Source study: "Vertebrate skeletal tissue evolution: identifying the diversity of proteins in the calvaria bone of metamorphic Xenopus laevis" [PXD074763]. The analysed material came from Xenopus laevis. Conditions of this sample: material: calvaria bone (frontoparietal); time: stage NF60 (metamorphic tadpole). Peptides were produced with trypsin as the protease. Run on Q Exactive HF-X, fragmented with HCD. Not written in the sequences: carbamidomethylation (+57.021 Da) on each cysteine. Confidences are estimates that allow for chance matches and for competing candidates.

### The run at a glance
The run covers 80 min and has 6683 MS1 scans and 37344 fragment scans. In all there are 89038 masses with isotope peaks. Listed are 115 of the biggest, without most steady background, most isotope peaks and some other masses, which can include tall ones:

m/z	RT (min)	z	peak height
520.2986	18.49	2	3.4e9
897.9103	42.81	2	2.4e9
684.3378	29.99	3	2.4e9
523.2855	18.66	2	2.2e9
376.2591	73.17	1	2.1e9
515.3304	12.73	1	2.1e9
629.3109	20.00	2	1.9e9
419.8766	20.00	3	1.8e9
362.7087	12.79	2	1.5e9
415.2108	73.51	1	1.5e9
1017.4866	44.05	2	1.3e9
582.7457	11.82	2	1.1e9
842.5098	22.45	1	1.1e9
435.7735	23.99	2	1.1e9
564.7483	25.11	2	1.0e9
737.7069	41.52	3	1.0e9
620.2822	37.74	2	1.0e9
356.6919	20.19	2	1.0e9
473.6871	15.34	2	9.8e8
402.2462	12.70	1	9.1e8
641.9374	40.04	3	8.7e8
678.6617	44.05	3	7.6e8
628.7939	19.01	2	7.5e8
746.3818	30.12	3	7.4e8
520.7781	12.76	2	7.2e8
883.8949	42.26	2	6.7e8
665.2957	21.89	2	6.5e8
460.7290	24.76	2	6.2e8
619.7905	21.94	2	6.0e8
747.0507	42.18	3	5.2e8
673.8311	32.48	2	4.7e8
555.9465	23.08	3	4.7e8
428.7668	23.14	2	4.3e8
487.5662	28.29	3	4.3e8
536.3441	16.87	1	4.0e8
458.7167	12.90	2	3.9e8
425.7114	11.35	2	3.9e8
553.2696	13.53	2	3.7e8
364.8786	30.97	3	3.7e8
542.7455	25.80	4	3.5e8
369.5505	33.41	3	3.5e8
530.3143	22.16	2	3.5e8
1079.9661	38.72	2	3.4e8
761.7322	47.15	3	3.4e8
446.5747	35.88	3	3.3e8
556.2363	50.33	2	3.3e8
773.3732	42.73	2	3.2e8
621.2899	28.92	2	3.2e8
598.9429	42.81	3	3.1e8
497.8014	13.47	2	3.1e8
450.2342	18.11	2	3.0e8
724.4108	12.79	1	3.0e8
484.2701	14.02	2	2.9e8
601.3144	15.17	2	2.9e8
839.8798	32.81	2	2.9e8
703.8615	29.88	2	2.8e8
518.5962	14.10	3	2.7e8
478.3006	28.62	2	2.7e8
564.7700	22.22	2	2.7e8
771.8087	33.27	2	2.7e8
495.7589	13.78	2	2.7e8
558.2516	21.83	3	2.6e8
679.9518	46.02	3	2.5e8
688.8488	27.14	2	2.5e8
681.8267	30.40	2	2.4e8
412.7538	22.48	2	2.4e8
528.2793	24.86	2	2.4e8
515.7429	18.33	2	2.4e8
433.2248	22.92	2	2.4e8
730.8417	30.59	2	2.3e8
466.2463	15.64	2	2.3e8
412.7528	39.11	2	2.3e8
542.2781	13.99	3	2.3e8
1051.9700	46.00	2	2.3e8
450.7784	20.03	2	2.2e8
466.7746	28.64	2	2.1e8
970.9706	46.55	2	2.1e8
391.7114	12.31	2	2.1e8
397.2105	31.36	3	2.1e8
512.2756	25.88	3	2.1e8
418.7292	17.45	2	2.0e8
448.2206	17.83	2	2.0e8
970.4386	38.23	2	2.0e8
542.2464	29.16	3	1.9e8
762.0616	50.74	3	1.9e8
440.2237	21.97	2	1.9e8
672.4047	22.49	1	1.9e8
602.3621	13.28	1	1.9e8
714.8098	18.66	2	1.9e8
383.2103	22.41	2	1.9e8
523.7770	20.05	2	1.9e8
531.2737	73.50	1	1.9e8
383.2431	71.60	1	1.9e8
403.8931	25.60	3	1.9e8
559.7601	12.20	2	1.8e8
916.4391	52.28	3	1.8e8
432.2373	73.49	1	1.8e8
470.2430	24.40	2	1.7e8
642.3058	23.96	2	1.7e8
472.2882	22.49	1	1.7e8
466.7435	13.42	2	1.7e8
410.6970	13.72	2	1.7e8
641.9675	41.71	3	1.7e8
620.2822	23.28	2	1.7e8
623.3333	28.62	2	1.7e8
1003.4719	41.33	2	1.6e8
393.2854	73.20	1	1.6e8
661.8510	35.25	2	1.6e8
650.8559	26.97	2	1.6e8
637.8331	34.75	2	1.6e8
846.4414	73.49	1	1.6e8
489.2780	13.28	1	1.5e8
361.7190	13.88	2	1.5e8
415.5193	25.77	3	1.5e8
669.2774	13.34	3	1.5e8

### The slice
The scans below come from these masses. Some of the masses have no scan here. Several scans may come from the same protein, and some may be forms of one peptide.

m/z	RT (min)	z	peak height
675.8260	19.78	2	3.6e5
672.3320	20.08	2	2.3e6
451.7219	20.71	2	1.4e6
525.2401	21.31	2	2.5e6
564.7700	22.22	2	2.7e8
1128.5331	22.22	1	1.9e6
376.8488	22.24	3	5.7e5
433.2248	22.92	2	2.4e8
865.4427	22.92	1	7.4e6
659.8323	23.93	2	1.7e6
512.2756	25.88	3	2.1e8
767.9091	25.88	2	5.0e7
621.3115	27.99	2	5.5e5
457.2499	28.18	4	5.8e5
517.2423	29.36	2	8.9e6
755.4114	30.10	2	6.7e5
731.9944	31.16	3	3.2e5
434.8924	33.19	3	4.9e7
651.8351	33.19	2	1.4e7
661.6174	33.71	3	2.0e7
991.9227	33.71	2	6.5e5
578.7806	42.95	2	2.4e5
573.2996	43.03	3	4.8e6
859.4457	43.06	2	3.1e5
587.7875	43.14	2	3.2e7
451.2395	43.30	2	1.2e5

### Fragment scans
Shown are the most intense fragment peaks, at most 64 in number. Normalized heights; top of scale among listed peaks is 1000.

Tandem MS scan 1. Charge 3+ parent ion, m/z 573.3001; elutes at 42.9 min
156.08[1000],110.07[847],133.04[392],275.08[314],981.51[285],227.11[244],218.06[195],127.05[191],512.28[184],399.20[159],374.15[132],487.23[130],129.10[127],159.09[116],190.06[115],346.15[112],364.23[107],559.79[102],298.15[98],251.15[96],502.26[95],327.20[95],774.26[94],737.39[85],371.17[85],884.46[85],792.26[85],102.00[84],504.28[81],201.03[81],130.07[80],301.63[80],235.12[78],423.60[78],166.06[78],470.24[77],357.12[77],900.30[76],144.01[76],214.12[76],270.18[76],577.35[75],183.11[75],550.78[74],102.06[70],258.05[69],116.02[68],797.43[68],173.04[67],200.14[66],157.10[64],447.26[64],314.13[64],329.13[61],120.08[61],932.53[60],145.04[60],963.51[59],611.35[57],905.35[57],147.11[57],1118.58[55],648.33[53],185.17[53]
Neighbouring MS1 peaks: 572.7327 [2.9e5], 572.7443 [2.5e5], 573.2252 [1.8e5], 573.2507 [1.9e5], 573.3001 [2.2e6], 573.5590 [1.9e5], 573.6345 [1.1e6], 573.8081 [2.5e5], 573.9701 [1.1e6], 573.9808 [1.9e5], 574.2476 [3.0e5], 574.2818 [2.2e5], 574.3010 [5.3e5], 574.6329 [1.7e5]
Peaks accounted for: 156.08 is y1+; 110.07 is H immonium; 133.04 is a1+; 275.08 is b3+; 981.51 is y9+; 227.11 is y2+; 218.06 is b2+; 512.28 is y5+; 399.20 is y4+; 374.15 is b4+; 487.23 is b5+; 129.10 is int. GV-CO; 159.09 is W immonium; 190.06 is a2+; 346.15 is a4+; 364.23 is int. LIH; 559.79 is y10++; 298.15 is y3+; 251.15 is int. IH; 327.20 is int. GGVL; 371.17 is int. PSW; 884.46 is y8+; 235.12 is int. HP; 470.24 is int. PSWV; 214.12 is int. GGV; 270.18 is int. GVL; 550.78 is y10-H2O++; 797.43 is y7+; 157.10 is int. GV; 963.51 is y9-H2O+; 611.35 is y6+; 1118.58 is y10+
Rank 1: CGGVLIHPSWVLTAAH
Chance of being right: 99%
Protein: Vitamin K-dependent protein C (XELAEV_18029874mg, A0A974HI22)

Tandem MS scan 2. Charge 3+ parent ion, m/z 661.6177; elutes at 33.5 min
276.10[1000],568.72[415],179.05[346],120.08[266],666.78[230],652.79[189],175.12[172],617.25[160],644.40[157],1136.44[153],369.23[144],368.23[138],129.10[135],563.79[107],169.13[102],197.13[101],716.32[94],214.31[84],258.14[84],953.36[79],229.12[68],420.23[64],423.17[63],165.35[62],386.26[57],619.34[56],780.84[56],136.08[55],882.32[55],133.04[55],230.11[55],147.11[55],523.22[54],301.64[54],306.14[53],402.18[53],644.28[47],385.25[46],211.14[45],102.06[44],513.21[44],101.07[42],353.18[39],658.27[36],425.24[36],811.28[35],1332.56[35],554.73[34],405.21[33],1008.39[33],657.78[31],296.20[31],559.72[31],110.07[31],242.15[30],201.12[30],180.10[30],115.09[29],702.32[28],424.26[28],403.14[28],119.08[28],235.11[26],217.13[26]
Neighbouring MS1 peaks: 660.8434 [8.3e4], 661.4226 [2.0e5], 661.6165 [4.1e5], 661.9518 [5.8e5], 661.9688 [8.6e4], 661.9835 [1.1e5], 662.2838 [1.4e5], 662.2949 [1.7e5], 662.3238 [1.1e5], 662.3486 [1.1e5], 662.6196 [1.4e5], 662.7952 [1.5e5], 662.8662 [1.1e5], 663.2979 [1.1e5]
Peaks accounted for: 276.10 is y2+; 568.72 is b9++; 179.05 is y1+; 120.08 is F immonium; 666.78 is b11++; 617.25 is b10++; 1136.44 is b9+; 169.13 is int. PV-CO; 197.13 is int. PV; 716.32 is b12++; 229.12 is b2+; 423.17 is y3+; 780.84 is b13++; 133.04 is C(cam) immonium; 102.06 is E immonium; 101.07 is Q immonium; 658.27 is b11-NH3++; 425.24 is int. PVVE; 1332.56 is b11+; 1008.39 is b8+; 657.78 is b11-H2O++; 296.20 is int. PVV; 559.72 is b9-H2O++; 110.07 is H immonium; 201.12 is a2+; 424.26 is int. QPVV
Rank 1: LDEDHHTCQPVVEFPC
Chance of being right: 99%
Protein: Vitamin K-dependent protein C (XELAEV_18029874mg, A0A974HI22)

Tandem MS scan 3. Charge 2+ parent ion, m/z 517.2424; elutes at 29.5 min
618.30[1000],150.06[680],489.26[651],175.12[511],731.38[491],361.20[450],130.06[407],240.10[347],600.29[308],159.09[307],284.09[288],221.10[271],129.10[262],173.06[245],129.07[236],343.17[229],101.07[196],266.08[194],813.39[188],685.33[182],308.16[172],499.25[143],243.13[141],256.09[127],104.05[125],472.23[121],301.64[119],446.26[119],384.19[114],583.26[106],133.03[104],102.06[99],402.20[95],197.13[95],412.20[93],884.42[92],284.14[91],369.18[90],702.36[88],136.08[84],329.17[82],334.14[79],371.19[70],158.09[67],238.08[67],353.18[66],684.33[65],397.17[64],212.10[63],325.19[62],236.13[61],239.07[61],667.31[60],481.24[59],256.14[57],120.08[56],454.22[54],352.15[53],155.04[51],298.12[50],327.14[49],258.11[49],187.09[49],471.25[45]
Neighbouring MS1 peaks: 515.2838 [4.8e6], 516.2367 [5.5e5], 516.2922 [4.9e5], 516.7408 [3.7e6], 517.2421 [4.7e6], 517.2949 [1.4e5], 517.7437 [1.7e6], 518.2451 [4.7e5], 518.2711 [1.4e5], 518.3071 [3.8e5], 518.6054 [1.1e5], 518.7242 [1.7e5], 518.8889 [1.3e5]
Peaks accounted for: 150.06 is y1+; 159.09 is W immonium; 221.10 is y2+; 343.17 is b6++; 101.07 is Q immonium; 813.39 is b7+; 685.33 is b6+; 499.25 is b5+; 104.05 is M immonium; 384.19 is b4-H2O+; 402.20 is b4+; 412.20 is int. PWQ; 884.42 is b8+; 667.31 is b6-H2O+; 481.24 is b5-H2O+
Rank 1: KGDTPWQAM
Chance of being right: 99%
Protein: Vitamin K-dependent protein C (XELAEV_18029874mg, A0A974HI22)

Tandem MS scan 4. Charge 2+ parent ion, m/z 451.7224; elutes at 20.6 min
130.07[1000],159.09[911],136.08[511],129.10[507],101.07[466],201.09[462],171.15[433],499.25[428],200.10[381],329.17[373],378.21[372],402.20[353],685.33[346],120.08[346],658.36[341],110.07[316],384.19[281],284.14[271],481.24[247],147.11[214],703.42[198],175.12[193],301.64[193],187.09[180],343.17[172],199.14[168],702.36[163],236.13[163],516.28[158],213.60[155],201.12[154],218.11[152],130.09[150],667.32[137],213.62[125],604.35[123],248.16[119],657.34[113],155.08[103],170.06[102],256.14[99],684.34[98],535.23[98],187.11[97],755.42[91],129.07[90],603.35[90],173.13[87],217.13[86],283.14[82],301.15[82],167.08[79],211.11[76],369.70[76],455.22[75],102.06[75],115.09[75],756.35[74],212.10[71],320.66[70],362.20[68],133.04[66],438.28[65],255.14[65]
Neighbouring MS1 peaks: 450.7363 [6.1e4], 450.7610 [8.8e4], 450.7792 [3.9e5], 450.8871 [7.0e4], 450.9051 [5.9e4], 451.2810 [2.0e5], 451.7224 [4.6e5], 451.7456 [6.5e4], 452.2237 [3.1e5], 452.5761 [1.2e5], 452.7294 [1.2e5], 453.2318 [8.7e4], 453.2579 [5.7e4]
Against scan 3, the neutral mass is about 131.04 Da lighter. Recurring here: that scan's b4+, b5+, b6+ and b6++.
Peaks accounted for: 159.09 is W immonium; 101.07 is Q immonium; 201.09 is y2-NH3+; 499.25 is b5+; 200.10 is y2-H2O+; 402.20 is b4+; 685.33 is b6+; 384.19 is b4-H2O+; 481.24 is b5-H2O+; 343.17 is b6++; 218.11 is y2+; 667.32 is b6-H2O+; 657.34 is a6+; 283.14 is b3-H2O+; 301.15 is b3+
Rank 1: KGDTPWQA
Chance of being right: 95%
Protein: Vitamin K-dependent protein C (XELAEV_18029874mg, A0A974HI22)

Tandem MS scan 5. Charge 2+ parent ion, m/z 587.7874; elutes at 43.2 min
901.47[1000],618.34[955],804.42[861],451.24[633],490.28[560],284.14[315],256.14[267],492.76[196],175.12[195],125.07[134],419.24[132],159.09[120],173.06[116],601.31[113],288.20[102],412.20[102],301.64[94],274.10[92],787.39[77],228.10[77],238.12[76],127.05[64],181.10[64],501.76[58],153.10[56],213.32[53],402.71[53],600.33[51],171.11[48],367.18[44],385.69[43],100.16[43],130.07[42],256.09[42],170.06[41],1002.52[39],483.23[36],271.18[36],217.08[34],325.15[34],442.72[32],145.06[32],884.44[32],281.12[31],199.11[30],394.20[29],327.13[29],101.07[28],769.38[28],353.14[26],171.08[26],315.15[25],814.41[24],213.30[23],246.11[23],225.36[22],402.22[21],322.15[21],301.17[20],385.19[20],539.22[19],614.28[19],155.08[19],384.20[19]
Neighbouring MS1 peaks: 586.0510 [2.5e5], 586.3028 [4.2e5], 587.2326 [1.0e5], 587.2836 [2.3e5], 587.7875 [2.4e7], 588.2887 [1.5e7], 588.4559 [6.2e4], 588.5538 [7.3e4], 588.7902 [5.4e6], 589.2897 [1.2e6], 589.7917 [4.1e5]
Peaks accounted for: 901.47 is y7+; 618.34 is y5+; 804.42 is y6+; 451.24 is y7++; 490.28 is y4+; 284.14 is int. PW; 256.14 is int. PW-CO; 492.76 is y8-H2O++; 175.12 is y1+; 419.24 is y3+; 159.09 is W immonium; 173.06 is b2+; 601.31 is y5-NH3+; 288.20 is y2+; 412.20 is int. PWQ; 274.10 is b3+; 787.39 is y6-NH3+; 181.10 is int. TP-H2O; 501.76 is y8++; 402.71 is y6++; 171.11 is int. TP-CO; 367.18 is int. TPW-H2O; 256.09 is b3-H2O+; 1002.52 is y8+; 483.23 is int. PWQA; 271.18 is y2-NH3+; 217.08 is int. DT; 442.72 is y7-NH3++; 145.06 is a2+; 884.44 is y7-NH3+; 199.11 is int. TP; 394.20 is y6-NH3++; 101.07 is Q immonium; 353.14 is b4-H2O+; 315.15 is int. WQ; 246.11 is a3+; 402.22 is y3-NH3+; 385.19 is int. TPW; 539.22 is b5-H2O+; 614.28 is int. PWQAM
Rank 1: GDTPWQAMLR
Chance of being right: 99%
Protein: Vitamin K-dependent protein C (XELAEV_18029874mg, A0A974HI22)

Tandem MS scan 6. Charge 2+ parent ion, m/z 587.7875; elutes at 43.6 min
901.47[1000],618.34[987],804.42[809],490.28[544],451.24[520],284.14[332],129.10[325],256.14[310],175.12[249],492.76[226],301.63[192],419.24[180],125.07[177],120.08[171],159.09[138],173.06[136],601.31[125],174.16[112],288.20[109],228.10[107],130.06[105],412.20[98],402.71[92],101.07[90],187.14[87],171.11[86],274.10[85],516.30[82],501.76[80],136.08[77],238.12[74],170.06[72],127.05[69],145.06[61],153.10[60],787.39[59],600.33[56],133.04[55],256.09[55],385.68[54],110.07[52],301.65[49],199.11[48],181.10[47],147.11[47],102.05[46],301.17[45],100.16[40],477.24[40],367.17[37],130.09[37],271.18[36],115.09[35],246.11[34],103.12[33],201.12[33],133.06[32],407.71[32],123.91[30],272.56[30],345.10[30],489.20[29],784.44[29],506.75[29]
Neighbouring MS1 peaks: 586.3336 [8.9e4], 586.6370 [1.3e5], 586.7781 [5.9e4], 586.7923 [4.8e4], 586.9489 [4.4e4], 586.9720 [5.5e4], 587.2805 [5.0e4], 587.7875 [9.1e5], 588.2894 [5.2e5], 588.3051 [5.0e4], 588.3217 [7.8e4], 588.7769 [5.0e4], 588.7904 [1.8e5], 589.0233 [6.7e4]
Same precursor as scan 5 and at about the same time. The peaks in common include that scan's y3+, y4+, y5+, y6+, y6++, y7+, y7++ and y8++.
Peaks accounted for: 901.47 is y7+; 618.34 is y5+; 804.42 is y6+; 490.28 is y4+; 451.24 is y7++; 284.14 is int. PW; 256.14 is int. PW-CO; 175.12 is y1+; 492.76 is y8-H2O++; 419.24 is y3+; 159.09 is W immonium; 173.06 is b2+; 601.31 is y5-NH3+; 288.20 is y2+; 412.20 is int. PWQ; 402.71 is y6++; 101.07 is Q immonium; 171.11 is int. TP-CO; 274.10 is b3+; 501.76 is y8++; 145.06 is a2+; 787.39 is y6-NH3+; 256.09 is b3-H2O+; 199.11 is int. TP; 181.10 is int. TP-H2O; 271.18 is y2-NH3+; 246.11 is a3+
Rank 1: GDTPWQAMLR
Chance of being right: 99%
Protein: Vitamin K-dependent protein C (XELAEV_18029874mg, A0A974HI22)

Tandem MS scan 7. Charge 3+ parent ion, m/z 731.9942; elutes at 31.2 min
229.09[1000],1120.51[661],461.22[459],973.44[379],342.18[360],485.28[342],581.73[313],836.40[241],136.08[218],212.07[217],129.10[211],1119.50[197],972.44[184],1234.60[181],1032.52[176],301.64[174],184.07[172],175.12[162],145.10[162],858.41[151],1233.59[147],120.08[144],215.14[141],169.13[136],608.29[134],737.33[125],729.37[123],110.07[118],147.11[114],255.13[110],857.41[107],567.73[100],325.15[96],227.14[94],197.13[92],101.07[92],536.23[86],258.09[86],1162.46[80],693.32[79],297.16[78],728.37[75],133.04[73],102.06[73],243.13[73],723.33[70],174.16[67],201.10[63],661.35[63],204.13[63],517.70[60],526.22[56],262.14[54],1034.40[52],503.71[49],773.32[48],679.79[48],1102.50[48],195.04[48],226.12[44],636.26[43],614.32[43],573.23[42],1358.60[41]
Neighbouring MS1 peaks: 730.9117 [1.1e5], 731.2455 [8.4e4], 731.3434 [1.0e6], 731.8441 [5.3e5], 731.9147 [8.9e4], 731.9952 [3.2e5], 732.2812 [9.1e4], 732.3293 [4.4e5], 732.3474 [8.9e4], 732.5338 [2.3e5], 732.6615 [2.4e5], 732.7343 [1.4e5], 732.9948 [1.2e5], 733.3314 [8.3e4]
Peaks accounted for: 461.22 is y4+; 581.73 is b9++; 836.40 is y7+; 129.10 is y1-H2O+; 1032.52 is y9+; 120.08 is F immonium; 608.29 is y5+; 737.33 is y6+; 110.07 is H immonium; 147.11 is y1+; 255.13 is b2+; 227.14 is a2+; 101.07 is Q immonium; 1162.46 is b9+; 133.04 is C(cam) immonium; 102.06 is E immonium; 204.13 is y2+; 517.70 is b8++; 1034.40 is b8+; 773.32 is b6+; 679.79 is b11++; 636.26 is b5+
Rank 1: [Delta:H(2)C(2)]-LDEDHHTCQPVVEFPCGK
Chance of being right: 80%
Protein: Vitamin K-dependent protein C (XELAEV_18029874mg, A0A974HI22), if the peptide is right

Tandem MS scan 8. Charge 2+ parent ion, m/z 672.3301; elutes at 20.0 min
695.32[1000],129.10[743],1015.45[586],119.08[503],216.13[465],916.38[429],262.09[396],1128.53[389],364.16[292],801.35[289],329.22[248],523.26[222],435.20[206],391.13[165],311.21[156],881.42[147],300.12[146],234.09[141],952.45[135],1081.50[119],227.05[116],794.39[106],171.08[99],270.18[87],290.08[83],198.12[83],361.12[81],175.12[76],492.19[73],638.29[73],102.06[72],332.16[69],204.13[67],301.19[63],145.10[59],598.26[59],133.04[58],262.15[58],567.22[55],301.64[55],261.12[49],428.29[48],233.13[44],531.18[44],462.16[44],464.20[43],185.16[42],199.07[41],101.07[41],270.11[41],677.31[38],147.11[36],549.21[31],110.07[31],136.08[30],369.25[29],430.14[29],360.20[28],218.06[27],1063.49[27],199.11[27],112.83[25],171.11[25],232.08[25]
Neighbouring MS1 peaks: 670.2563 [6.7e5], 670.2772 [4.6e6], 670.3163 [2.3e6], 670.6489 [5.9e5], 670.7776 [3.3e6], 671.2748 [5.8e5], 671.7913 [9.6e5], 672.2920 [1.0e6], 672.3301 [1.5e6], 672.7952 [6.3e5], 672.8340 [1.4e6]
Peaks accounted for: 1015.45 is y8+; 216.13 is b2+; 916.38 is y7+; 1128.53 is y9+; 801.35 is y6+; 329.22 is b3+; 523.26 is y4+; 311.21 is b3-H2O+; 198.12 is b2-H2O+; 175.12 is y1+; 638.29 is y5+; 428.29 is b4+; 136.08 is Y immonium; 360.20 is y3+; 199.11 is b2-NH3+
Rank 1: SKIVDYDYNAR
Chance of being right: 99%
Protein: Vitamin K-dependent protein C (XELAEV_18029874mg, A0A974HI22)
Likely also present: TCEASVPYACGK, 2+, precursor 671.79. Ions: 147.11 is y1+; 204.13 is y2+; 262.09 is b2+; 364.16 is y3+; 391.13 is b3+; 435.20 is y4+; 462.16 is b4+; 598.26 is y5+; 695.32 is y6+; 794.39 is y7+; 881.42 is y8+; 952.45 is y9+; 1081.50 is y10+

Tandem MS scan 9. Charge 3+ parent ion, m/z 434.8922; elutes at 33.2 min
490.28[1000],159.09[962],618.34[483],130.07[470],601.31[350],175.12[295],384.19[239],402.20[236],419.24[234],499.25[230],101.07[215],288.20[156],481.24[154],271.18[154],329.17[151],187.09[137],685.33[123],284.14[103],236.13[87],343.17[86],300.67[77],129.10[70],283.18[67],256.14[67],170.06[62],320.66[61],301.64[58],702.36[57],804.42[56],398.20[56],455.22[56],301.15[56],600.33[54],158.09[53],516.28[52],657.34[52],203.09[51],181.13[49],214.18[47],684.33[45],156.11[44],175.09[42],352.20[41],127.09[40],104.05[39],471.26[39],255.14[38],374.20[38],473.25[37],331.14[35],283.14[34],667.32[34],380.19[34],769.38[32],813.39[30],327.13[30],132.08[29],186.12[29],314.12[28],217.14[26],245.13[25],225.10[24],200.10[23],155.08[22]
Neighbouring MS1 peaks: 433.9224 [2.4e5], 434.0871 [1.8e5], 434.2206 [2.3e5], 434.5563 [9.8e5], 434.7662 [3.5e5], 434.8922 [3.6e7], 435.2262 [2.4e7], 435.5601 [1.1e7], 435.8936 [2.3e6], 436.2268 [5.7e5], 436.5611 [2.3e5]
Relative to scan 6, this peptide measures about 128.09 Da heavier. The peaks in common include that scan's y1+, y2+, y3+, y4+, y5+ and y6+. Moved by the same mass: that scan's b2+ to 301.15 (b3+ here), b3+ to 402.20 (b4+ here).
Peaks accounted for: 490.28 is y4+; 159.09 is W immonium; 618.34 is y5+; 601.31 is y5-NH3+; 175.12 is y1+; 384.19 is b4-H2O+; 402.20 is b4+; 419.24 is y3+; 499.25 is b5+; 101.07 is Q immonium; 288.20 is y2+; 481.24 is b5-H2O+; 271.18 is y2-NH3+; 685.33 is b6+; 284.14 is int. PW; 343.17 is b6++; 256.14 is int. PW-CO; 804.42 is y6+; 301.15 is b3+; 158.09 is y1-NH3+; 657.34 is a6+; 203.09 is int. AM; 175.09 is int. AM-CO; 104.05 is M immonium; 471.26 is a5+; 374.20 is a4+; 473.25 is y4-NH3+; 331.14 is int. QAM; 283.14 is b3-H2O+; 667.32 is b6-H2O+; 813.39 is b7+; 186.12 is b2+; 217.14 is int. ML-CO; 245.13 is int. ML; 200.10 is int. QA
Rank 1: KGDTPWQAMLR
Chance of being right: 99%
Protein: Vitamin K-dependent protein C (XELAEV_18029874mg, A0A974HI22)

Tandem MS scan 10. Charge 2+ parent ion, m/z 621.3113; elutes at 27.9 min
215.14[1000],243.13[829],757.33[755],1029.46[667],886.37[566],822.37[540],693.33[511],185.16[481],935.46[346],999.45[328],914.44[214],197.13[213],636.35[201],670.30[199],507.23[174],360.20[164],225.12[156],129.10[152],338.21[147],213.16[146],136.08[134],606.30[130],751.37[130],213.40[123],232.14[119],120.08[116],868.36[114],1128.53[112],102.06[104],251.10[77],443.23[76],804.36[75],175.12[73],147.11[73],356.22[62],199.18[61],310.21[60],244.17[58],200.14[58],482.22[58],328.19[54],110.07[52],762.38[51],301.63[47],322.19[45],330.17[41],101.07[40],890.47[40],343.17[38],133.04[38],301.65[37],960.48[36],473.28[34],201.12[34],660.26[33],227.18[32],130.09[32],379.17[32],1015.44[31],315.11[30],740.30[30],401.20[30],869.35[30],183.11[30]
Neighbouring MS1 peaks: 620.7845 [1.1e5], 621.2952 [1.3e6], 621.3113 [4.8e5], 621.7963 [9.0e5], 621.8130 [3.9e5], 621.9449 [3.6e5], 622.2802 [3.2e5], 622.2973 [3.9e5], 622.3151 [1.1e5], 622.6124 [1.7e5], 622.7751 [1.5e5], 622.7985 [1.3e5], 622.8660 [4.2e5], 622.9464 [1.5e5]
Peaks accounted for: 1029.46 is y8+; 185.16 is a2+; 914.44 is y7+; 636.35 is y5+; 213.16 is b2+; 136.08 is Y immonium; 751.37 is y6+; 1128.53 is y9+; 328.19 is b3+; 473.28 is y4+
Rank 1: IVDYDYNARL
Chance of being right: 99%
Protein: Vitamin K-dependent protein C (XELAEV_18029874mg, A0A974HI22)

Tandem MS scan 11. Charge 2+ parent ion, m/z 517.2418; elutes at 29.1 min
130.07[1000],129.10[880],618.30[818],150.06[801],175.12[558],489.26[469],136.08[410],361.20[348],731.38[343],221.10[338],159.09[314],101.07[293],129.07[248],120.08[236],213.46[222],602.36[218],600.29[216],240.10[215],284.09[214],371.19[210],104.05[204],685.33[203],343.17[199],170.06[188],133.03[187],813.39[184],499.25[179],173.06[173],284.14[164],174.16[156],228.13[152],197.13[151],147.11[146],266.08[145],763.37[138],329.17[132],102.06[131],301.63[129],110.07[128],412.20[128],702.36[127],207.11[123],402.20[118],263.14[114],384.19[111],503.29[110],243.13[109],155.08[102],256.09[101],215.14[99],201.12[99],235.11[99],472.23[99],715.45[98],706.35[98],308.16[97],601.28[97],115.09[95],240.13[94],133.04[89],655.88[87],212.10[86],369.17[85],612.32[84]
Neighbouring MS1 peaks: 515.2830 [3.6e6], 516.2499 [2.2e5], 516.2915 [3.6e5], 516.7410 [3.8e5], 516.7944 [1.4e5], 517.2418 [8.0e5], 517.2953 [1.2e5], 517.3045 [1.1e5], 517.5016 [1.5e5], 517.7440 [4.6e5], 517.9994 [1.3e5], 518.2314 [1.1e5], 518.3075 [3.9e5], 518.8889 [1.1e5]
The same precursor as scan 3 and at about the same time. The peaks in common include scan 3's b4+, b5+, b6+, b6++, b7+, y1+ and y2+.
Peaks accounted for: 150.06 is y1+; 221.10 is y2+; 159.09 is W immonium; 101.07 is Q immonium; 104.05 is M immonium; 685.33 is b6+; 343.17 is b6++; 813.39 is b7+; 499.25 is b5+; 402.20 is b4+; 384.19 is b4-H2O+
Rank 1: KGDTPWQAM
Chance of being right: 99%
Protein: Vitamin K-dependent protein C (XELAEV_18029874mg, A0A974HI22)

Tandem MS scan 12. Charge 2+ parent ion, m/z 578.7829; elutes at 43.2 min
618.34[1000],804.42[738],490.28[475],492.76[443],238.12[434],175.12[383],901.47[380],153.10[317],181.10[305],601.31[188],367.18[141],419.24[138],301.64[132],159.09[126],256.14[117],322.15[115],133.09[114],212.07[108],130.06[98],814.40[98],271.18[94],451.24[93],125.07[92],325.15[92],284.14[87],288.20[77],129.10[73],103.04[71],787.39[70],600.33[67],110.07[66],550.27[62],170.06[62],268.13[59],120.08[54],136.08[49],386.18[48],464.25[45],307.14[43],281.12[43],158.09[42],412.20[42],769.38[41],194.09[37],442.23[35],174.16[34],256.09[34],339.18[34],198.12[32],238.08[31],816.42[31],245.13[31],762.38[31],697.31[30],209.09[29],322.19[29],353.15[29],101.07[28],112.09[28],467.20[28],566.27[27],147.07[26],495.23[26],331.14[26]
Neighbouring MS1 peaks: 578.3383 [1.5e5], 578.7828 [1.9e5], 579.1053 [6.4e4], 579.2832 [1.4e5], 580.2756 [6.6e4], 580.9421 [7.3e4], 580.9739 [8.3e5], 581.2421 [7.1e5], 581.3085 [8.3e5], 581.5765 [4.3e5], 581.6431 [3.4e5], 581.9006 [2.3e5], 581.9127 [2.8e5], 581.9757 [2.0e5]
Compared with scan 5, the neutral mass is about 18.01 Da lighter. Shared peaks include scan 5's y1+, y2+, y3+, y4+, y5+, y6+, y7+ and y7++. Shifted by that mass, divided by the ion's charge: scan 5's b3+ to 256.09, y8++ to 492.76.
Peaks accounted for: 618.34 is y5+; 804.42 is y6+; 490.28 is y4+; 492.76 is y8++; 175.12 is y1+; 901.47 is y7+; 153.10 is int. T[Dehydrated]P-CO; 181.10 is int. T[Dehydrated]P; 601.31 is y5-NH3+; 367.18 is int. T[Dehydrated]PW; 419.24 is y3+; 159.09 is W immonium; 256.14 is int. PW-CO; 271.18 is y2-NH3+; 451.24 is y7++; 325.15 is a4+; 284.14 is int. PW; 288.20 is y2+; 787.39 is y6-NH3+; 550.27 is y9++; 386.18 is int. WQA; 158.09 is y1-NH3+; 412.20 is int. PWQ; 256.09 is b3+; 238.08 is b3-H2O+; 245.13 is int. ML; 353.15 is b4+; 101.07 is Q immonium; 112.09 is R-NH3 immonium; 495.23 is int. T[Dehydrated]PWQ; 331.14 is int. QAM
Rank 1: GDT[Dehydrated]PWQAMLR
Chance of being right: 80%
Could also be: GD[Dehydrated]TPWQAMLR (10%)
Too few site-determining ions to place the modification firmly.
Protein: Vitamin K-dependent protein C (XELAEV_18029874mg, A0A974HI22)

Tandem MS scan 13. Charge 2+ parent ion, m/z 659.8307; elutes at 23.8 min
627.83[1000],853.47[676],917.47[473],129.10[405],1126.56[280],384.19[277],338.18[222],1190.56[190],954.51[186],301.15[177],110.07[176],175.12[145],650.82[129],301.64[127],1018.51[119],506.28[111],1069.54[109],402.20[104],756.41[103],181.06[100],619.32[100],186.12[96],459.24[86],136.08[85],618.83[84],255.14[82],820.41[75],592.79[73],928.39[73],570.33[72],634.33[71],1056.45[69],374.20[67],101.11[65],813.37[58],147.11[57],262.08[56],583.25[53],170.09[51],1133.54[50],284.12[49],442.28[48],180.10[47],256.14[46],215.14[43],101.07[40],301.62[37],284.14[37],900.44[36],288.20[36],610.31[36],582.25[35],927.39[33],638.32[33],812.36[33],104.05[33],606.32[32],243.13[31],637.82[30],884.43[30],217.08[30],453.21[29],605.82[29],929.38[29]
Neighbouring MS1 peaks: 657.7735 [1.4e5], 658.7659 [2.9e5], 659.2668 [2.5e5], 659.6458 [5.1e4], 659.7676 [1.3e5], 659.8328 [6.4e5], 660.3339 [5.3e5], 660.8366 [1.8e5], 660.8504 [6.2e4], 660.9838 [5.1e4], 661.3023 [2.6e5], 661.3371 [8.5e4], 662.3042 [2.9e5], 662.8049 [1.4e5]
Against scan 9, this peptide measures about 15.99 Da heavier. The peaks in common include scan 9's b2+, b3+, b4+, y1+ and y2+. Shifted by that mass: scan 9's y4+ to 506.28, y5+ to 634.33, y6+ to 820.41.
Peaks accounted for: 627.83 is precursor-CH4SO++; 853.47 is y7-CH4SO+; 917.47 is y7+; 1126.56 is y10-CH4SO+; 384.19 is b4-H2O+; 1190.56 is y10+; 954.51 is y8-CH4SO+; 301.15 is b3+; 175.12 is y1+; 650.82 is precursor-H2O++; 1018.51 is y8+; 506.28 is y4+; 1069.54 is y9-CH4SO+; 402.20 is b4+; 756.41 is y6-CH4SO+; 186.12 is b2+; 459.24 is y7++; 820.41 is y6+; 570.33 is y5-CH4SO+; 634.33 is y5+; 374.20 is a4+; 101.11 is a1+; 1133.54 is y9+; 284.12 is b3-NH3+; 442.28 is y4-CH4SO+; 101.07 is Q immonium; 900.44 is y7-NH3+; 288.20 is y2+; 104.05 is M immonium; 884.43 is b8+
Rank 1: KGDTPWQAM[Oxidation]LR
Chance of being right: 99%
Protein: Vitamin K-dependent protein C (XELAEV_18029874mg, A0A974HI22)
Likely also present: NM[Oxidation]QDMVEDYR, 2+, precursor 658.77. Ions: 262.08 is b2+; 338.18 is y2+; 453.21 is y3+; 582.25 is y4+; 812.36 is y6+; 927.39 is y7+

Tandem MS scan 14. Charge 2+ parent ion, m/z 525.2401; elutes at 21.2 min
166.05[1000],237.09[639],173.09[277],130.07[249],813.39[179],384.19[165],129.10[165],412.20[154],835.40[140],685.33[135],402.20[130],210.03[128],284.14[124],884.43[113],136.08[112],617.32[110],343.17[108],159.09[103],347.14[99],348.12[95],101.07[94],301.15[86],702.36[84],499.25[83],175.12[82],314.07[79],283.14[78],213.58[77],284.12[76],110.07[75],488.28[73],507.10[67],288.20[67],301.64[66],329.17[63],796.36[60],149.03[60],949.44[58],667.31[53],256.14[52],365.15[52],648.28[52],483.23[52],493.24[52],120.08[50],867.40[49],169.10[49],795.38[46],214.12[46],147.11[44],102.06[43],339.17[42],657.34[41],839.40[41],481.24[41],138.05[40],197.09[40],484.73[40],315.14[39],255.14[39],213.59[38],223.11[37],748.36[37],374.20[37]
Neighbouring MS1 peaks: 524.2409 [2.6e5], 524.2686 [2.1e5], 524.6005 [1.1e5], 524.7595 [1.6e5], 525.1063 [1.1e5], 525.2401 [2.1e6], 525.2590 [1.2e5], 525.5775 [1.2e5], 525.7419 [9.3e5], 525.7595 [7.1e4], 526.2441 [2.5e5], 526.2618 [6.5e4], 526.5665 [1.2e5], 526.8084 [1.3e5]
Compared with scan 3, this peptide measures about 16.00 Da heavier. The peaks in common include that scan's b4+, b5+, b6+, b6++, b7+ and b8+. Shifted by that mass: that scan's y1+ to 166.05, y2+ to 237.09.
Peaks accounted for: 166.05 is y1+; 237.09 is y2+; 173.09 is y2-CH4SO+; 813.39 is b7+; 384.19 is b4-H2O+; 412.20 is int. PWQ; 685.33 is b6+; 402.20 is b4+; 284.14 is int. PW; 884.43 is b8+; 343.17 is b6++; 159.09 is W immonium; 347.14 is y3-H2O+; 348.12 is y3-NH3+; 101.07 is Q immonium; 301.15 is b3+; 499.25 is b5+; 283.14 is b3-H2O+; 284.12 is b3-NH3+; 796.36 is b7-NH3+; 667.31 is b6-H2O+; 256.14 is int. PW-CO; 365.15 is y3+; 648.28 is y5+; 483.23 is int. PWQA; 493.24 is precursor-CH4SO++; 867.40 is b8-NH3+; 169.10 is b2-NH3+; 795.38 is b7-H2O+; 102.06 is y1-CH4SO+; 657.34 is a6+; 481.24 is b5-H2O+; 315.14 is int. WQ; 374.20 is a4+
Rank 1: KGDTPWQAM[Oxidation]
Chance of being right: 99%
Protein: Vitamin K-dependent protein C (XELAEV_18029874mg, A0A974HI22)

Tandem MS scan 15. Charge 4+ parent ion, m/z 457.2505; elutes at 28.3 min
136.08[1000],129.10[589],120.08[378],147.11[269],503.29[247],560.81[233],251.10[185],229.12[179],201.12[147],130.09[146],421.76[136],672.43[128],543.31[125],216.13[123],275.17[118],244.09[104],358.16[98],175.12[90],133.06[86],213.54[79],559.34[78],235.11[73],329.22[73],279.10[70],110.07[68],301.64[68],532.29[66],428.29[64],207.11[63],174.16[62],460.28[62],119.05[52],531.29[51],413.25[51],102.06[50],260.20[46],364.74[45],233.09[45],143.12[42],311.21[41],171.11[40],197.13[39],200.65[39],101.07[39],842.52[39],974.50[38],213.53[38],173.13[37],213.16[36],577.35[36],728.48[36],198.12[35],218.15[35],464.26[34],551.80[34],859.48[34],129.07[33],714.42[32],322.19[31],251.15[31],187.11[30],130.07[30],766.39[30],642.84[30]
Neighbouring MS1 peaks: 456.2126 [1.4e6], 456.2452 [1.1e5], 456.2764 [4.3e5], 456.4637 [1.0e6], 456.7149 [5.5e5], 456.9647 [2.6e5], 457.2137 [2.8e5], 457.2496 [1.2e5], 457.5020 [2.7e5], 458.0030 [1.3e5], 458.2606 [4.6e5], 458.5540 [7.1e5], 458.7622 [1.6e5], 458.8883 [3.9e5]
Relative to scan 8, the neutral mass is about 482.33 Da heavier. The peaks in common include scan 8's b2+, b3+ and b4+. Moved by the same mass: scan 8's y3+ to 842.52 (y8+ here).
Peaks accounted for: 136.08 is Y immonium; 129.10 is y1-H2O+; 147.11 is y1+; 503.29 is y9++; 560.81 is y10++; 251.10 is int. DY-CO; 201.12 is y2-NH3+; 130.09 is y1-NH3+; 421.76 is y8++; 543.31 is b5+; 216.13 is b2+; 275.17 is y3+; 329.22 is b3+; 279.10 is int. DY; 428.29 is b4+; 413.25 is y8-NH3++; 364.74 is y7++; 143.12 is int. IG-CO; 311.21 is b3-H2O+; 171.11 is int. IG; 101.07 is int. GA-CO; 842.52 is y8+; 213.16 is int. IV; 728.48 is y7+; 198.12 is b2-H2O+; 218.15 is y2+; 551.80 is y10-H2O++; 129.07 is int. GA
Rank 1: SKIVDYDYNARLIGAK
Chance of being right: 99%
Protein: Vitamin K-dependent protein C (XELAEV_18029874mg, A0A974HI22)

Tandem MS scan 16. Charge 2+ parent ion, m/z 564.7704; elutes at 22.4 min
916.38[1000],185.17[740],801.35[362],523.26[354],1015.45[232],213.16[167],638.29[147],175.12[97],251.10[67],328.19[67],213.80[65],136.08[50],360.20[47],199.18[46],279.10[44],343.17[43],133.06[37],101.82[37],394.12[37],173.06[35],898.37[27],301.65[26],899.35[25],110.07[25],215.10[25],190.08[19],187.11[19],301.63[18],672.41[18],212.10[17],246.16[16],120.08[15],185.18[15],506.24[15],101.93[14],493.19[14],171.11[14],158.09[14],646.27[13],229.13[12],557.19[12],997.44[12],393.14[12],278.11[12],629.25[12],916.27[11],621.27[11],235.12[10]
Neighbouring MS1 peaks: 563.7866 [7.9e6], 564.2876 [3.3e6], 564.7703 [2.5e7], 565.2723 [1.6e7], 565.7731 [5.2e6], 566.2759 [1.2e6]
Compared with scan 10, this peptide measures about 113.08 Da lighter. The peaks in common include that scan's b2+ and b3+. Shifted by that mass: scan 10's y4+ to 360.20 (y3+ here), y5+ to 523.26 (y4+ here), y6+ to 638.29 (y5+ here), y7+ to 801.35 (y6+ here), y8+ to 916.38 (y7+ here).
Peaks accounted for: 916.38 is y7+; 185.17 is a2+; 801.35 is y6+; 523.26 is y4+; 1015.45 is y8+; 213.16 is b2+; 638.29 is y5+; 175.12 is y1+; 251.10 is int. DY-CO; 328.19 is b3+; 136.08 is Y immonium; 360.20 is y3+; 279.10 is int. DY; 343.17 is y3-NH3+; 394.12 is int. DYD; 898.37 is y7-H2O+; 899.35 is y7-NH3+; 215.10 is int. VD; 187.11 is int. VD-CO; 246.16 is y2+; 506.24 is y4-NH3+; 493.19 is int. VDYD; 158.09 is y1-NH3+; 229.13 is y2-NH3+; 557.19 is int. DYDY; 997.44 is y8-H2O+; 393.14 is int. DYN; 278.11 is int. YN; 621.27 is y5-NH3+
Rank 1: IVDYDYNAR
Chance of being right: 99%
Protein: Vitamin K-dependent protein C (XELAEV_18029874mg, A0A974HI22)

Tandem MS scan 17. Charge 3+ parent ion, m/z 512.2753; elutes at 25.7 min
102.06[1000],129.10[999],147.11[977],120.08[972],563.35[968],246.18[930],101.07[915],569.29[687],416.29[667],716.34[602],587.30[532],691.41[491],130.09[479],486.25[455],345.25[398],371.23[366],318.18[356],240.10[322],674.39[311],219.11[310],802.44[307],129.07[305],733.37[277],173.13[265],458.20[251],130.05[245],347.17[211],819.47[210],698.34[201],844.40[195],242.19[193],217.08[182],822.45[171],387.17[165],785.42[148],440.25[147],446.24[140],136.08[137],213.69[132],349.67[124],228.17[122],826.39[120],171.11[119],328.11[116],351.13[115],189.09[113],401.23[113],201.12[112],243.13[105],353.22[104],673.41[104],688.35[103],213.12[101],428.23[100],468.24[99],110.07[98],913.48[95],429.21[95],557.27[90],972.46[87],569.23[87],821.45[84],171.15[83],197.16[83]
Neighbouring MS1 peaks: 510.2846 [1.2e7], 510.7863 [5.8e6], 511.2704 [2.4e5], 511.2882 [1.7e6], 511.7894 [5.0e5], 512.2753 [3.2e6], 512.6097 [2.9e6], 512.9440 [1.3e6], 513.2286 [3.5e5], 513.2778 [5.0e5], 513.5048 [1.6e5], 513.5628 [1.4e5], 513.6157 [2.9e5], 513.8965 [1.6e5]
Peaks accounted for: 102.06 is E immonium; 129.10 is y1-H2O+; 147.11 is y1+; 120.08 is F immonium; 563.35 is y5+; 246.18 is y2+; 101.07 is Q immonium; 569.29 is b5-H2O+; 416.29 is y4+; 716.34 is b6+; 587.30 is b5+; 691.41 is y6+; 130.09 is y1-NH3+; 486.25 is b4+; 345.25 is y3+; 371.23 is b3+; 318.18 is int. FAV; 674.39 is y6-NH3+; 219.11 is int. FA; 802.44 is y7-NH3+; 173.13 is y3++; 347.17 is int. QFA; 819.47 is y7+; 698.34 is b6-H2O+; 844.40 is b7+; 242.19 is b2+; 217.08 is int. DT; 446.24 is int. QFAV; 349.67 is b6-H2O++; 228.17 is y2-H2O+; 826.39 is b7-H2O+; 171.11 is int. AV; 189.09 is int. DT-CO; 243.13 is int. LE; 353.22 is b3-H2O+; 688.35 is a6+; 468.24 is b4-H2O+; 972.46 is b8+
Rank 1: KLEDTEQQFAVVK
Chance of being right: 99%
Protein: Vitamin K-dependent protein C (XELAEV_18029874mg, A0A974HI22)

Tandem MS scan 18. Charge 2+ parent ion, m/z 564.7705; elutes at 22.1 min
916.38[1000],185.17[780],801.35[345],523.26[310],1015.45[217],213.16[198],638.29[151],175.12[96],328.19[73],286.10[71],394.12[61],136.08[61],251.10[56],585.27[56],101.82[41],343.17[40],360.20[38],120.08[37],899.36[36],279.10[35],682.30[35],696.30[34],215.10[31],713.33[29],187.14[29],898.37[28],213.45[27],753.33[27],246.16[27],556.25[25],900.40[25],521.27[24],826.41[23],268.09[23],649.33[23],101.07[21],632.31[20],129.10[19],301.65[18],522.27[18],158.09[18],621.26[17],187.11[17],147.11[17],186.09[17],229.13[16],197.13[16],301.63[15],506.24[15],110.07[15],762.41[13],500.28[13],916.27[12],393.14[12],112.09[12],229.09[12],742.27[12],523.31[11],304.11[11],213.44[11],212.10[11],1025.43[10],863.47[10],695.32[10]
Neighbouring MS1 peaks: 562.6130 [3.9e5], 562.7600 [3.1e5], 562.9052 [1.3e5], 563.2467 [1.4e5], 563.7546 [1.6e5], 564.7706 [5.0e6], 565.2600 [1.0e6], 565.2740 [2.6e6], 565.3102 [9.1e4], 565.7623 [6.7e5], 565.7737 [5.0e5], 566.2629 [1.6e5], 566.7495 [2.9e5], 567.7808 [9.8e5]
Same precursor as scan 16 and at about the same time. The peaks in common include that scan's y1+, y2+, y3+, y4+, y5+, y6+, y7+ and y8+.
Peaks accounted for: 916.38 is y7+; 185.17 is a2+; 801.35 is y6+; 523.26 is y4+; 1015.45 is y8+; 213.16 is b2+; 638.29 is y5+; 175.12 is y1+; 328.19 is b3+; 394.12 is int. DYD; 136.08 is Y immonium; 251.10 is int. DY-CO; 343.17 is y3-NH3+; 360.20 is y3+; 899.36 is y7-NH3+; 279.10 is int. DY; 215.10 is int. VD; 898.37 is y7-H2O+; 246.16 is y2+; 556.25 is precursor-NH3++; 158.09 is y1-NH3+; 621.26 is y5-NH3+; 187.11 is int. VD-CO; 186.09 is int. NA; 229.13 is y2-NH3+; 506.24 is y4-NH3+; 393.14 is int. DYN; 112.09 is R-NH3 immonium
Rank 1: IVDYDYNAR
Chance of being right: 99%
Protein: Vitamin K-dependent protein C (XELAEV_18029874mg, A0A974HI22)
Likely also present: DSTLQGSM[Oxidation]FK, 2+, precursor 565.26. Ions: 147.11 is y1+; 304.11 is b3+; 585.27 is y5+; 713.33 is y6+; 826.41 is y7+

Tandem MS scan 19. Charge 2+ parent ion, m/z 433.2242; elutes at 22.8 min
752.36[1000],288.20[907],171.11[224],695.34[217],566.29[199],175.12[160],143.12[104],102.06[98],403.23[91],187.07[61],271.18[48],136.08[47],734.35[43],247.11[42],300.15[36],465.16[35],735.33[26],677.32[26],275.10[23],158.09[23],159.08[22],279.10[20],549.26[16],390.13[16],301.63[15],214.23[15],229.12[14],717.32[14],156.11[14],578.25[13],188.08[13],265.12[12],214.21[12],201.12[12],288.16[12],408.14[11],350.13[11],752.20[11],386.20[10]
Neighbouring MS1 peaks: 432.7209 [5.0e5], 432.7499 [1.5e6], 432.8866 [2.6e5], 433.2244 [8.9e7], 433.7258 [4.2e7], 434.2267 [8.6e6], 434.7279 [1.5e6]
Peaks accounted for: 752.36 is y6+; 288.20 is y2+; 171.11 is b2+; 695.34 is y5+; 566.29 is y4+; 175.12 is y1+; 143.12 is a2+; 102.06 is E immonium; 403.23 is y3+; 187.07 is int. GE; 271.18 is y2-NH3+; 136.08 is Y immonium; 734.35 is y6-H2O+; 300.15 is b3+; 465.16 is int. GEYD; 735.33 is y6-NH3+; 677.32 is y5-H2O+; 158.09 is y1-NH3+; 159.08 is int. GE-CO; 279.10 is int. YD; 549.26 is y4-NH3+; 390.13 is int. EYD-H2O; 229.12 is int. DI; 578.25 is b5+; 201.12 is int. DI-CO; 408.14 is int. EYD; 350.13 is int. GEY; 386.20 is y3-NH3+
Rank 1: LGEYDIR
Chance of being right: 99%
Protein: Vitamin K-dependent protein C (XELAEV_18029874mg, A0A974HI22)

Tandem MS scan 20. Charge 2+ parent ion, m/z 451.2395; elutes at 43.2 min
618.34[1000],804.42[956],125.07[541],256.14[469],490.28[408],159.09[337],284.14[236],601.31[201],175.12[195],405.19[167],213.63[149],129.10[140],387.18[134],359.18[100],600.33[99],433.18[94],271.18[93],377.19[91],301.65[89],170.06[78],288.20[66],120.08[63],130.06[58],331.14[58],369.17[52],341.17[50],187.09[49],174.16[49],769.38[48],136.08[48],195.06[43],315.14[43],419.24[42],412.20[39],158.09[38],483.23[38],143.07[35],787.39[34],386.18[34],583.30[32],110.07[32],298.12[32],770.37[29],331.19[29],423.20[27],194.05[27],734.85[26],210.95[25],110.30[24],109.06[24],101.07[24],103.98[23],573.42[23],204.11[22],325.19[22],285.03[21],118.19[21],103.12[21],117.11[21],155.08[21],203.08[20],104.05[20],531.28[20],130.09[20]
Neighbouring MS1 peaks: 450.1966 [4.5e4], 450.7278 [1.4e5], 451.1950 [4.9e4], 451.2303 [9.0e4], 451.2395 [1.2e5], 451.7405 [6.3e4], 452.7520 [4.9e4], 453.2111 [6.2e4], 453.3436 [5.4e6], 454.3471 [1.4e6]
Against scan 5, this peptide measures about 273.10 Da lighter. Recurring here: scan 5's y1+, y2+, y3+, y4+, y5+ and y6+.
Peaks accounted for: 618.34 is y5+; 804.42 is y6+; 256.14 is a2+; 490.28 is y4+; 159.09 is W immonium; 284.14 is b2+; 601.31 is y5-NH3+; 175.12 is y1+; 271.18 is y2-NH3+; 288.20 is y2+; 331.14 is int. QAM; 315.14 is int. WQ; 419.24 is y3+; 412.20 is b3+; 158.09 is y1-NH3+; 483.23 is b4+; 787.39 is y6-NH3+; 386.18 is int. WQA; 101.07 is Q immonium; 203.08 is int. AM; 104.05 is M immonium
Rank 1: PWQAMLR
Chance of being right: 99%
Protein: Vitamin K-dependent protein C (XELAEV_18029874mg, A0A974HI22)

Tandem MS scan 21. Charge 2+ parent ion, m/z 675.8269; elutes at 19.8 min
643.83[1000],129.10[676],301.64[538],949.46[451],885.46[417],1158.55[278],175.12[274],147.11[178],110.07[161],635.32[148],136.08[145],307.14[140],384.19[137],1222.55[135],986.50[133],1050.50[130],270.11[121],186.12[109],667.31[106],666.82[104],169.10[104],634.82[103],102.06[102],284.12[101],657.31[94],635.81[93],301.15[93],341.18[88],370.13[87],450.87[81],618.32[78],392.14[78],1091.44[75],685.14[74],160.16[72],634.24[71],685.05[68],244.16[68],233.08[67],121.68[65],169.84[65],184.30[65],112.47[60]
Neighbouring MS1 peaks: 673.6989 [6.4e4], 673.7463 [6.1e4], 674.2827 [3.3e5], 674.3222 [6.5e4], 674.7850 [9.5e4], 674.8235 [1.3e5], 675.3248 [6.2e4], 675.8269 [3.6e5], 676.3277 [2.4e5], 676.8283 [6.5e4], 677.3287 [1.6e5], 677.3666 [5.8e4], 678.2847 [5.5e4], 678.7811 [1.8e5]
Relative to scan 13, the neutral mass is about 31.99 Da heavier. Shared peaks include that scan's b2+, b3+ and y1+. Moved by the same mass: scan 13's y7+ to 949.46, y8+ to 1050.50, y10+ to 1222.55.
Peaks accounted for: 643.83 is precursor-CH4SO++; 949.46 is y7+; 885.46 is y7-CH4SO+; 1158.55 is y10-CH4SO+; 175.12 is y1+; 384.19 is b4-H2O+; 1222.55 is y10+; 986.50 is y8-CH4SO+; 1050.50 is y8+; 186.12 is b2+; 667.31 is precursor-NH3++; 666.82 is precursor-H2O++; 169.10 is b2-NH3+; 284.12 is b3-NH3+; 301.15 is b3+
Rank 1: KGDTPW[Dioxidation]QAM[Oxidation]LR
Chance of being right: 70%
Could also be: KGDTP[Oxidation]W[Dioxidation]QAMLR (15%)
Too few site-determining ions to place the modification firmly.
Protein: Vitamin K-dependent protein C (XELAEV_18029874mg, A0A974HI22)

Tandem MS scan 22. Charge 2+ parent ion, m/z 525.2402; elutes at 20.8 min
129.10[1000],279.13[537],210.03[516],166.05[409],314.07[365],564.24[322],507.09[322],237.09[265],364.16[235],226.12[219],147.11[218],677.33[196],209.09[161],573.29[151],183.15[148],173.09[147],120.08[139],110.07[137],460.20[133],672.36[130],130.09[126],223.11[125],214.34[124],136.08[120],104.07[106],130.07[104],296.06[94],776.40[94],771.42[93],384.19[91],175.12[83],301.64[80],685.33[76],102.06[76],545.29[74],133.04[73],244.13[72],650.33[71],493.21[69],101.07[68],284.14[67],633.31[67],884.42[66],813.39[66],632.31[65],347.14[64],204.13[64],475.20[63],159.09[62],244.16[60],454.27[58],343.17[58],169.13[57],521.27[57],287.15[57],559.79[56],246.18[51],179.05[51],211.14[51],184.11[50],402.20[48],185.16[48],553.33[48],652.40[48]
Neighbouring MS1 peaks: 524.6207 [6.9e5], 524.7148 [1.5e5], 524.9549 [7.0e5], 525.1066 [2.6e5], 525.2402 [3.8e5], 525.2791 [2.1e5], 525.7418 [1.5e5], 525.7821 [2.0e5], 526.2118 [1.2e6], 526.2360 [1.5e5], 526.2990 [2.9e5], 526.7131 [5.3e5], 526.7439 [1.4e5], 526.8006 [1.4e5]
Same precursor as scan 14 and at about the same time. Recurring here: scan 14's b4+, b6+, b6++, b7+, b8+, y1+ and y2+.
Peaks accounted for: 166.05 is y1+; 237.09 is y2+; 173.09 is y2-CH4SO+; 384.19 is b4-H2O+; 685.33 is b6+; 102.06 is y1-CH4SO+; 101.07 is Q immonium; 884.42 is b8+; 813.39 is b7+; 347.14 is y3-H2O+; 159.09 is W immonium; 343.17 is b6++; 402.20 is b4+
Rank 1: KGDTPWQAM[Oxidation]
Chance of being right: 65%
Protein: Vitamin K-dependent protein C (XELAEV_18029874mg, A0A974HI22), if the peptide is right

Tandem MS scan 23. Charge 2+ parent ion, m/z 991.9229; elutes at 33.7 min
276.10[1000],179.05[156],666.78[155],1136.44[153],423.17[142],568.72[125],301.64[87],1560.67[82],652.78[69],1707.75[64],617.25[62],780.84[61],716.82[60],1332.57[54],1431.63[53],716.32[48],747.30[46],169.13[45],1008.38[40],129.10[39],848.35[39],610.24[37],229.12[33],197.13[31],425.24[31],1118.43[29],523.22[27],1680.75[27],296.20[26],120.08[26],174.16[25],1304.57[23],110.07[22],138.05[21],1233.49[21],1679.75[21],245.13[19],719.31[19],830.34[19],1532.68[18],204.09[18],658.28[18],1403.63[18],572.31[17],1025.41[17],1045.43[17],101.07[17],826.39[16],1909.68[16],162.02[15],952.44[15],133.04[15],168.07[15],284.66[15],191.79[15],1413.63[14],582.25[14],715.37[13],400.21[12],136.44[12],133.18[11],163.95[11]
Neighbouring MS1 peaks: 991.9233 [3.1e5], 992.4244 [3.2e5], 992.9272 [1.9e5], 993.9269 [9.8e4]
The same neutral mass as scan 2, at another charge and at about the same time. Recurring here: scan 2's b10++, b11+, b11++, b12++, b13++, y1+, y2+ and y3+.
Peaks accounted for: 276.10 is y2+; 179.05 is y1+; 666.78 is b11++; 1136.44 is b9+; 423.17 is y3+; 568.72 is b9++; 1560.67 is b13+; 1707.75 is b14+; 617.25 is b10++; 780.84 is b13++; 716.82 is b12++ iso1; 1332.57 is b11+; 1431.63 is b12+; 716.32 is b12++; 747.30 is b6+; 169.13 is int. PV-CO; 1008.38 is b8+; 848.35 is b7+; 610.24 is b5+; 229.12 is b2+; 197.13 is int. PV; 425.24 is int. PVVE; 1118.43 is b9-H2O+; 1680.75 is a14+ iso1; 296.20 is int. PVV; 120.08 is F immonium; 1304.57 is a11+; 110.07 is H immonium; 1233.49 is b10+; 1679.75 is a14+; 245.13 is int. FP; 719.31 is a6+; 830.34 is b7-H2O+; 1532.68 is a13+; 1403.63 is a12+; 572.31 is int. PVVEF; 101.07 is Q immonium; 133.04 is C(cam) immonium; 1413.63 is b12-H2O+; 582.25 is a5+
Rank 1: LDEDHHTCQPVVEFPC
Chance of being right: 99%
Protein: Vitamin K-dependent protein C (XELAEV_18029874mg, A0A974HI22)

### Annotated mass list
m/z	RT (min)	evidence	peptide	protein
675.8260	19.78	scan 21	KGDTPW[Dioxidation]QAM[Oxidation]LR (site uncertain)	Vitamin K-dependent protein C (A0A974HI22)
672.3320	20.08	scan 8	SKIVDYDYNAR	Vitamin K-dependent protein C (A0A974HI22)
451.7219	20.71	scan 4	KGDTPWQA	Vitamin K-dependent protein C (A0A974HI22)
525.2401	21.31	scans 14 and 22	KGDTPWQAM[Oxidation]	Vitamin K-dependent protein C (A0A974HI22)
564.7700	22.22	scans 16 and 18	IVDYDYNAR	Vitamin K-dependent protein C (A0A974HI22)
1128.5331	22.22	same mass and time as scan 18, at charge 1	IVDYDYNAR	Vitamin K-dependent protein C (A0A974HI22)
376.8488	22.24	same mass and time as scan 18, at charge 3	IVDYDYNAR	Vitamin K-dependent protein C (A0A974HI22)
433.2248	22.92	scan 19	LGEYDIR	Vitamin K-dependent protein C (A0A974HI22)
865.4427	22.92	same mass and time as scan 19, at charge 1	LGEYDIR	Vitamin K-dependent protein C (A0A974HI22)
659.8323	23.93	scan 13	KGDTPWQAM[Oxidation]LR	Vitamin K-dependent protein C (A0A974HI22)
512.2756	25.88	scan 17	KLEDTEQQFAVVK	Vitamin K-dependent protein C (A0A974HI22)
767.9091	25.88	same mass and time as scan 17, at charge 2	KLEDTEQQFAVVK	Vitamin K-dependent protein C (A0A974HI22)
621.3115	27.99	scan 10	IVDYDYNARL	Vitamin K-dependent protein C (A0A974HI22)
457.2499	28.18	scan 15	SKIVDYDYNARLIGAK	Vitamin K-dependent protein C (A0A974HI22)
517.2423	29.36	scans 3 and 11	KGDTPWQAM	Vitamin K-dependent protein C (A0A974HI22)
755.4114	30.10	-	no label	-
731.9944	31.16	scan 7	[Delta:H(2)C(2)]-LDEDHHTCQPVVEFPCGK (uncertain)	Vitamin K-dependent protein C (A0A974HI22), if the peptide is right
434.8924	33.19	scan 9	KGDTPWQAMLR	Vitamin K-dependent protein C (A0A974HI22)
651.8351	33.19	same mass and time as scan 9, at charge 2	KGDTPWQAMLR	Vitamin K-dependent protein C (A0A974HI22)
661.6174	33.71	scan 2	LDEDHHTCQPVVEFPC	Vitamin K-dependent protein C (A0A974HI22)
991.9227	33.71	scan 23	LDEDHHTCQPVVEFPC	Vitamin K-dependent protein C (A0A974HI22)
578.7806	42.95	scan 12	GDT[Dehydrated]PWQAMLR (site uncertain)	Vitamin K-dependent protein C (A0A974HI22)
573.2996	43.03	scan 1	CGGVLIHPSWVLTAAH	Vitamin K-dependent protein C (A0A974HI22)
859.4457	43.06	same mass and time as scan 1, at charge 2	CGGVLIHPSWVLTAAH	Vitamin K-dependent protein C (A0A974HI22)
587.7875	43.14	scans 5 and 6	GDTPWQAMLR	Vitamin K-dependent protein C (A0A974HI22)
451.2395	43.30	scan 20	PWQAMLR	Vitamin K-dependent protein C (A0A974HI22)

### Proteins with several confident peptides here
- Scans 1, 2, 3, 4, 5, 6, 8, 9, 10, 11, 12, 13, 14, 15, 16, 17, 18, 19, 20, 21 and 23: 13 peptides of Vitamin K-dependent protein C (XELAEV_18029874mg, A0A974HI22). These scans cover residues 167-182, 185-200, 204-214, 221-236 and 248-267 of its 455 residues. Scans 7 and 22 may belong here too.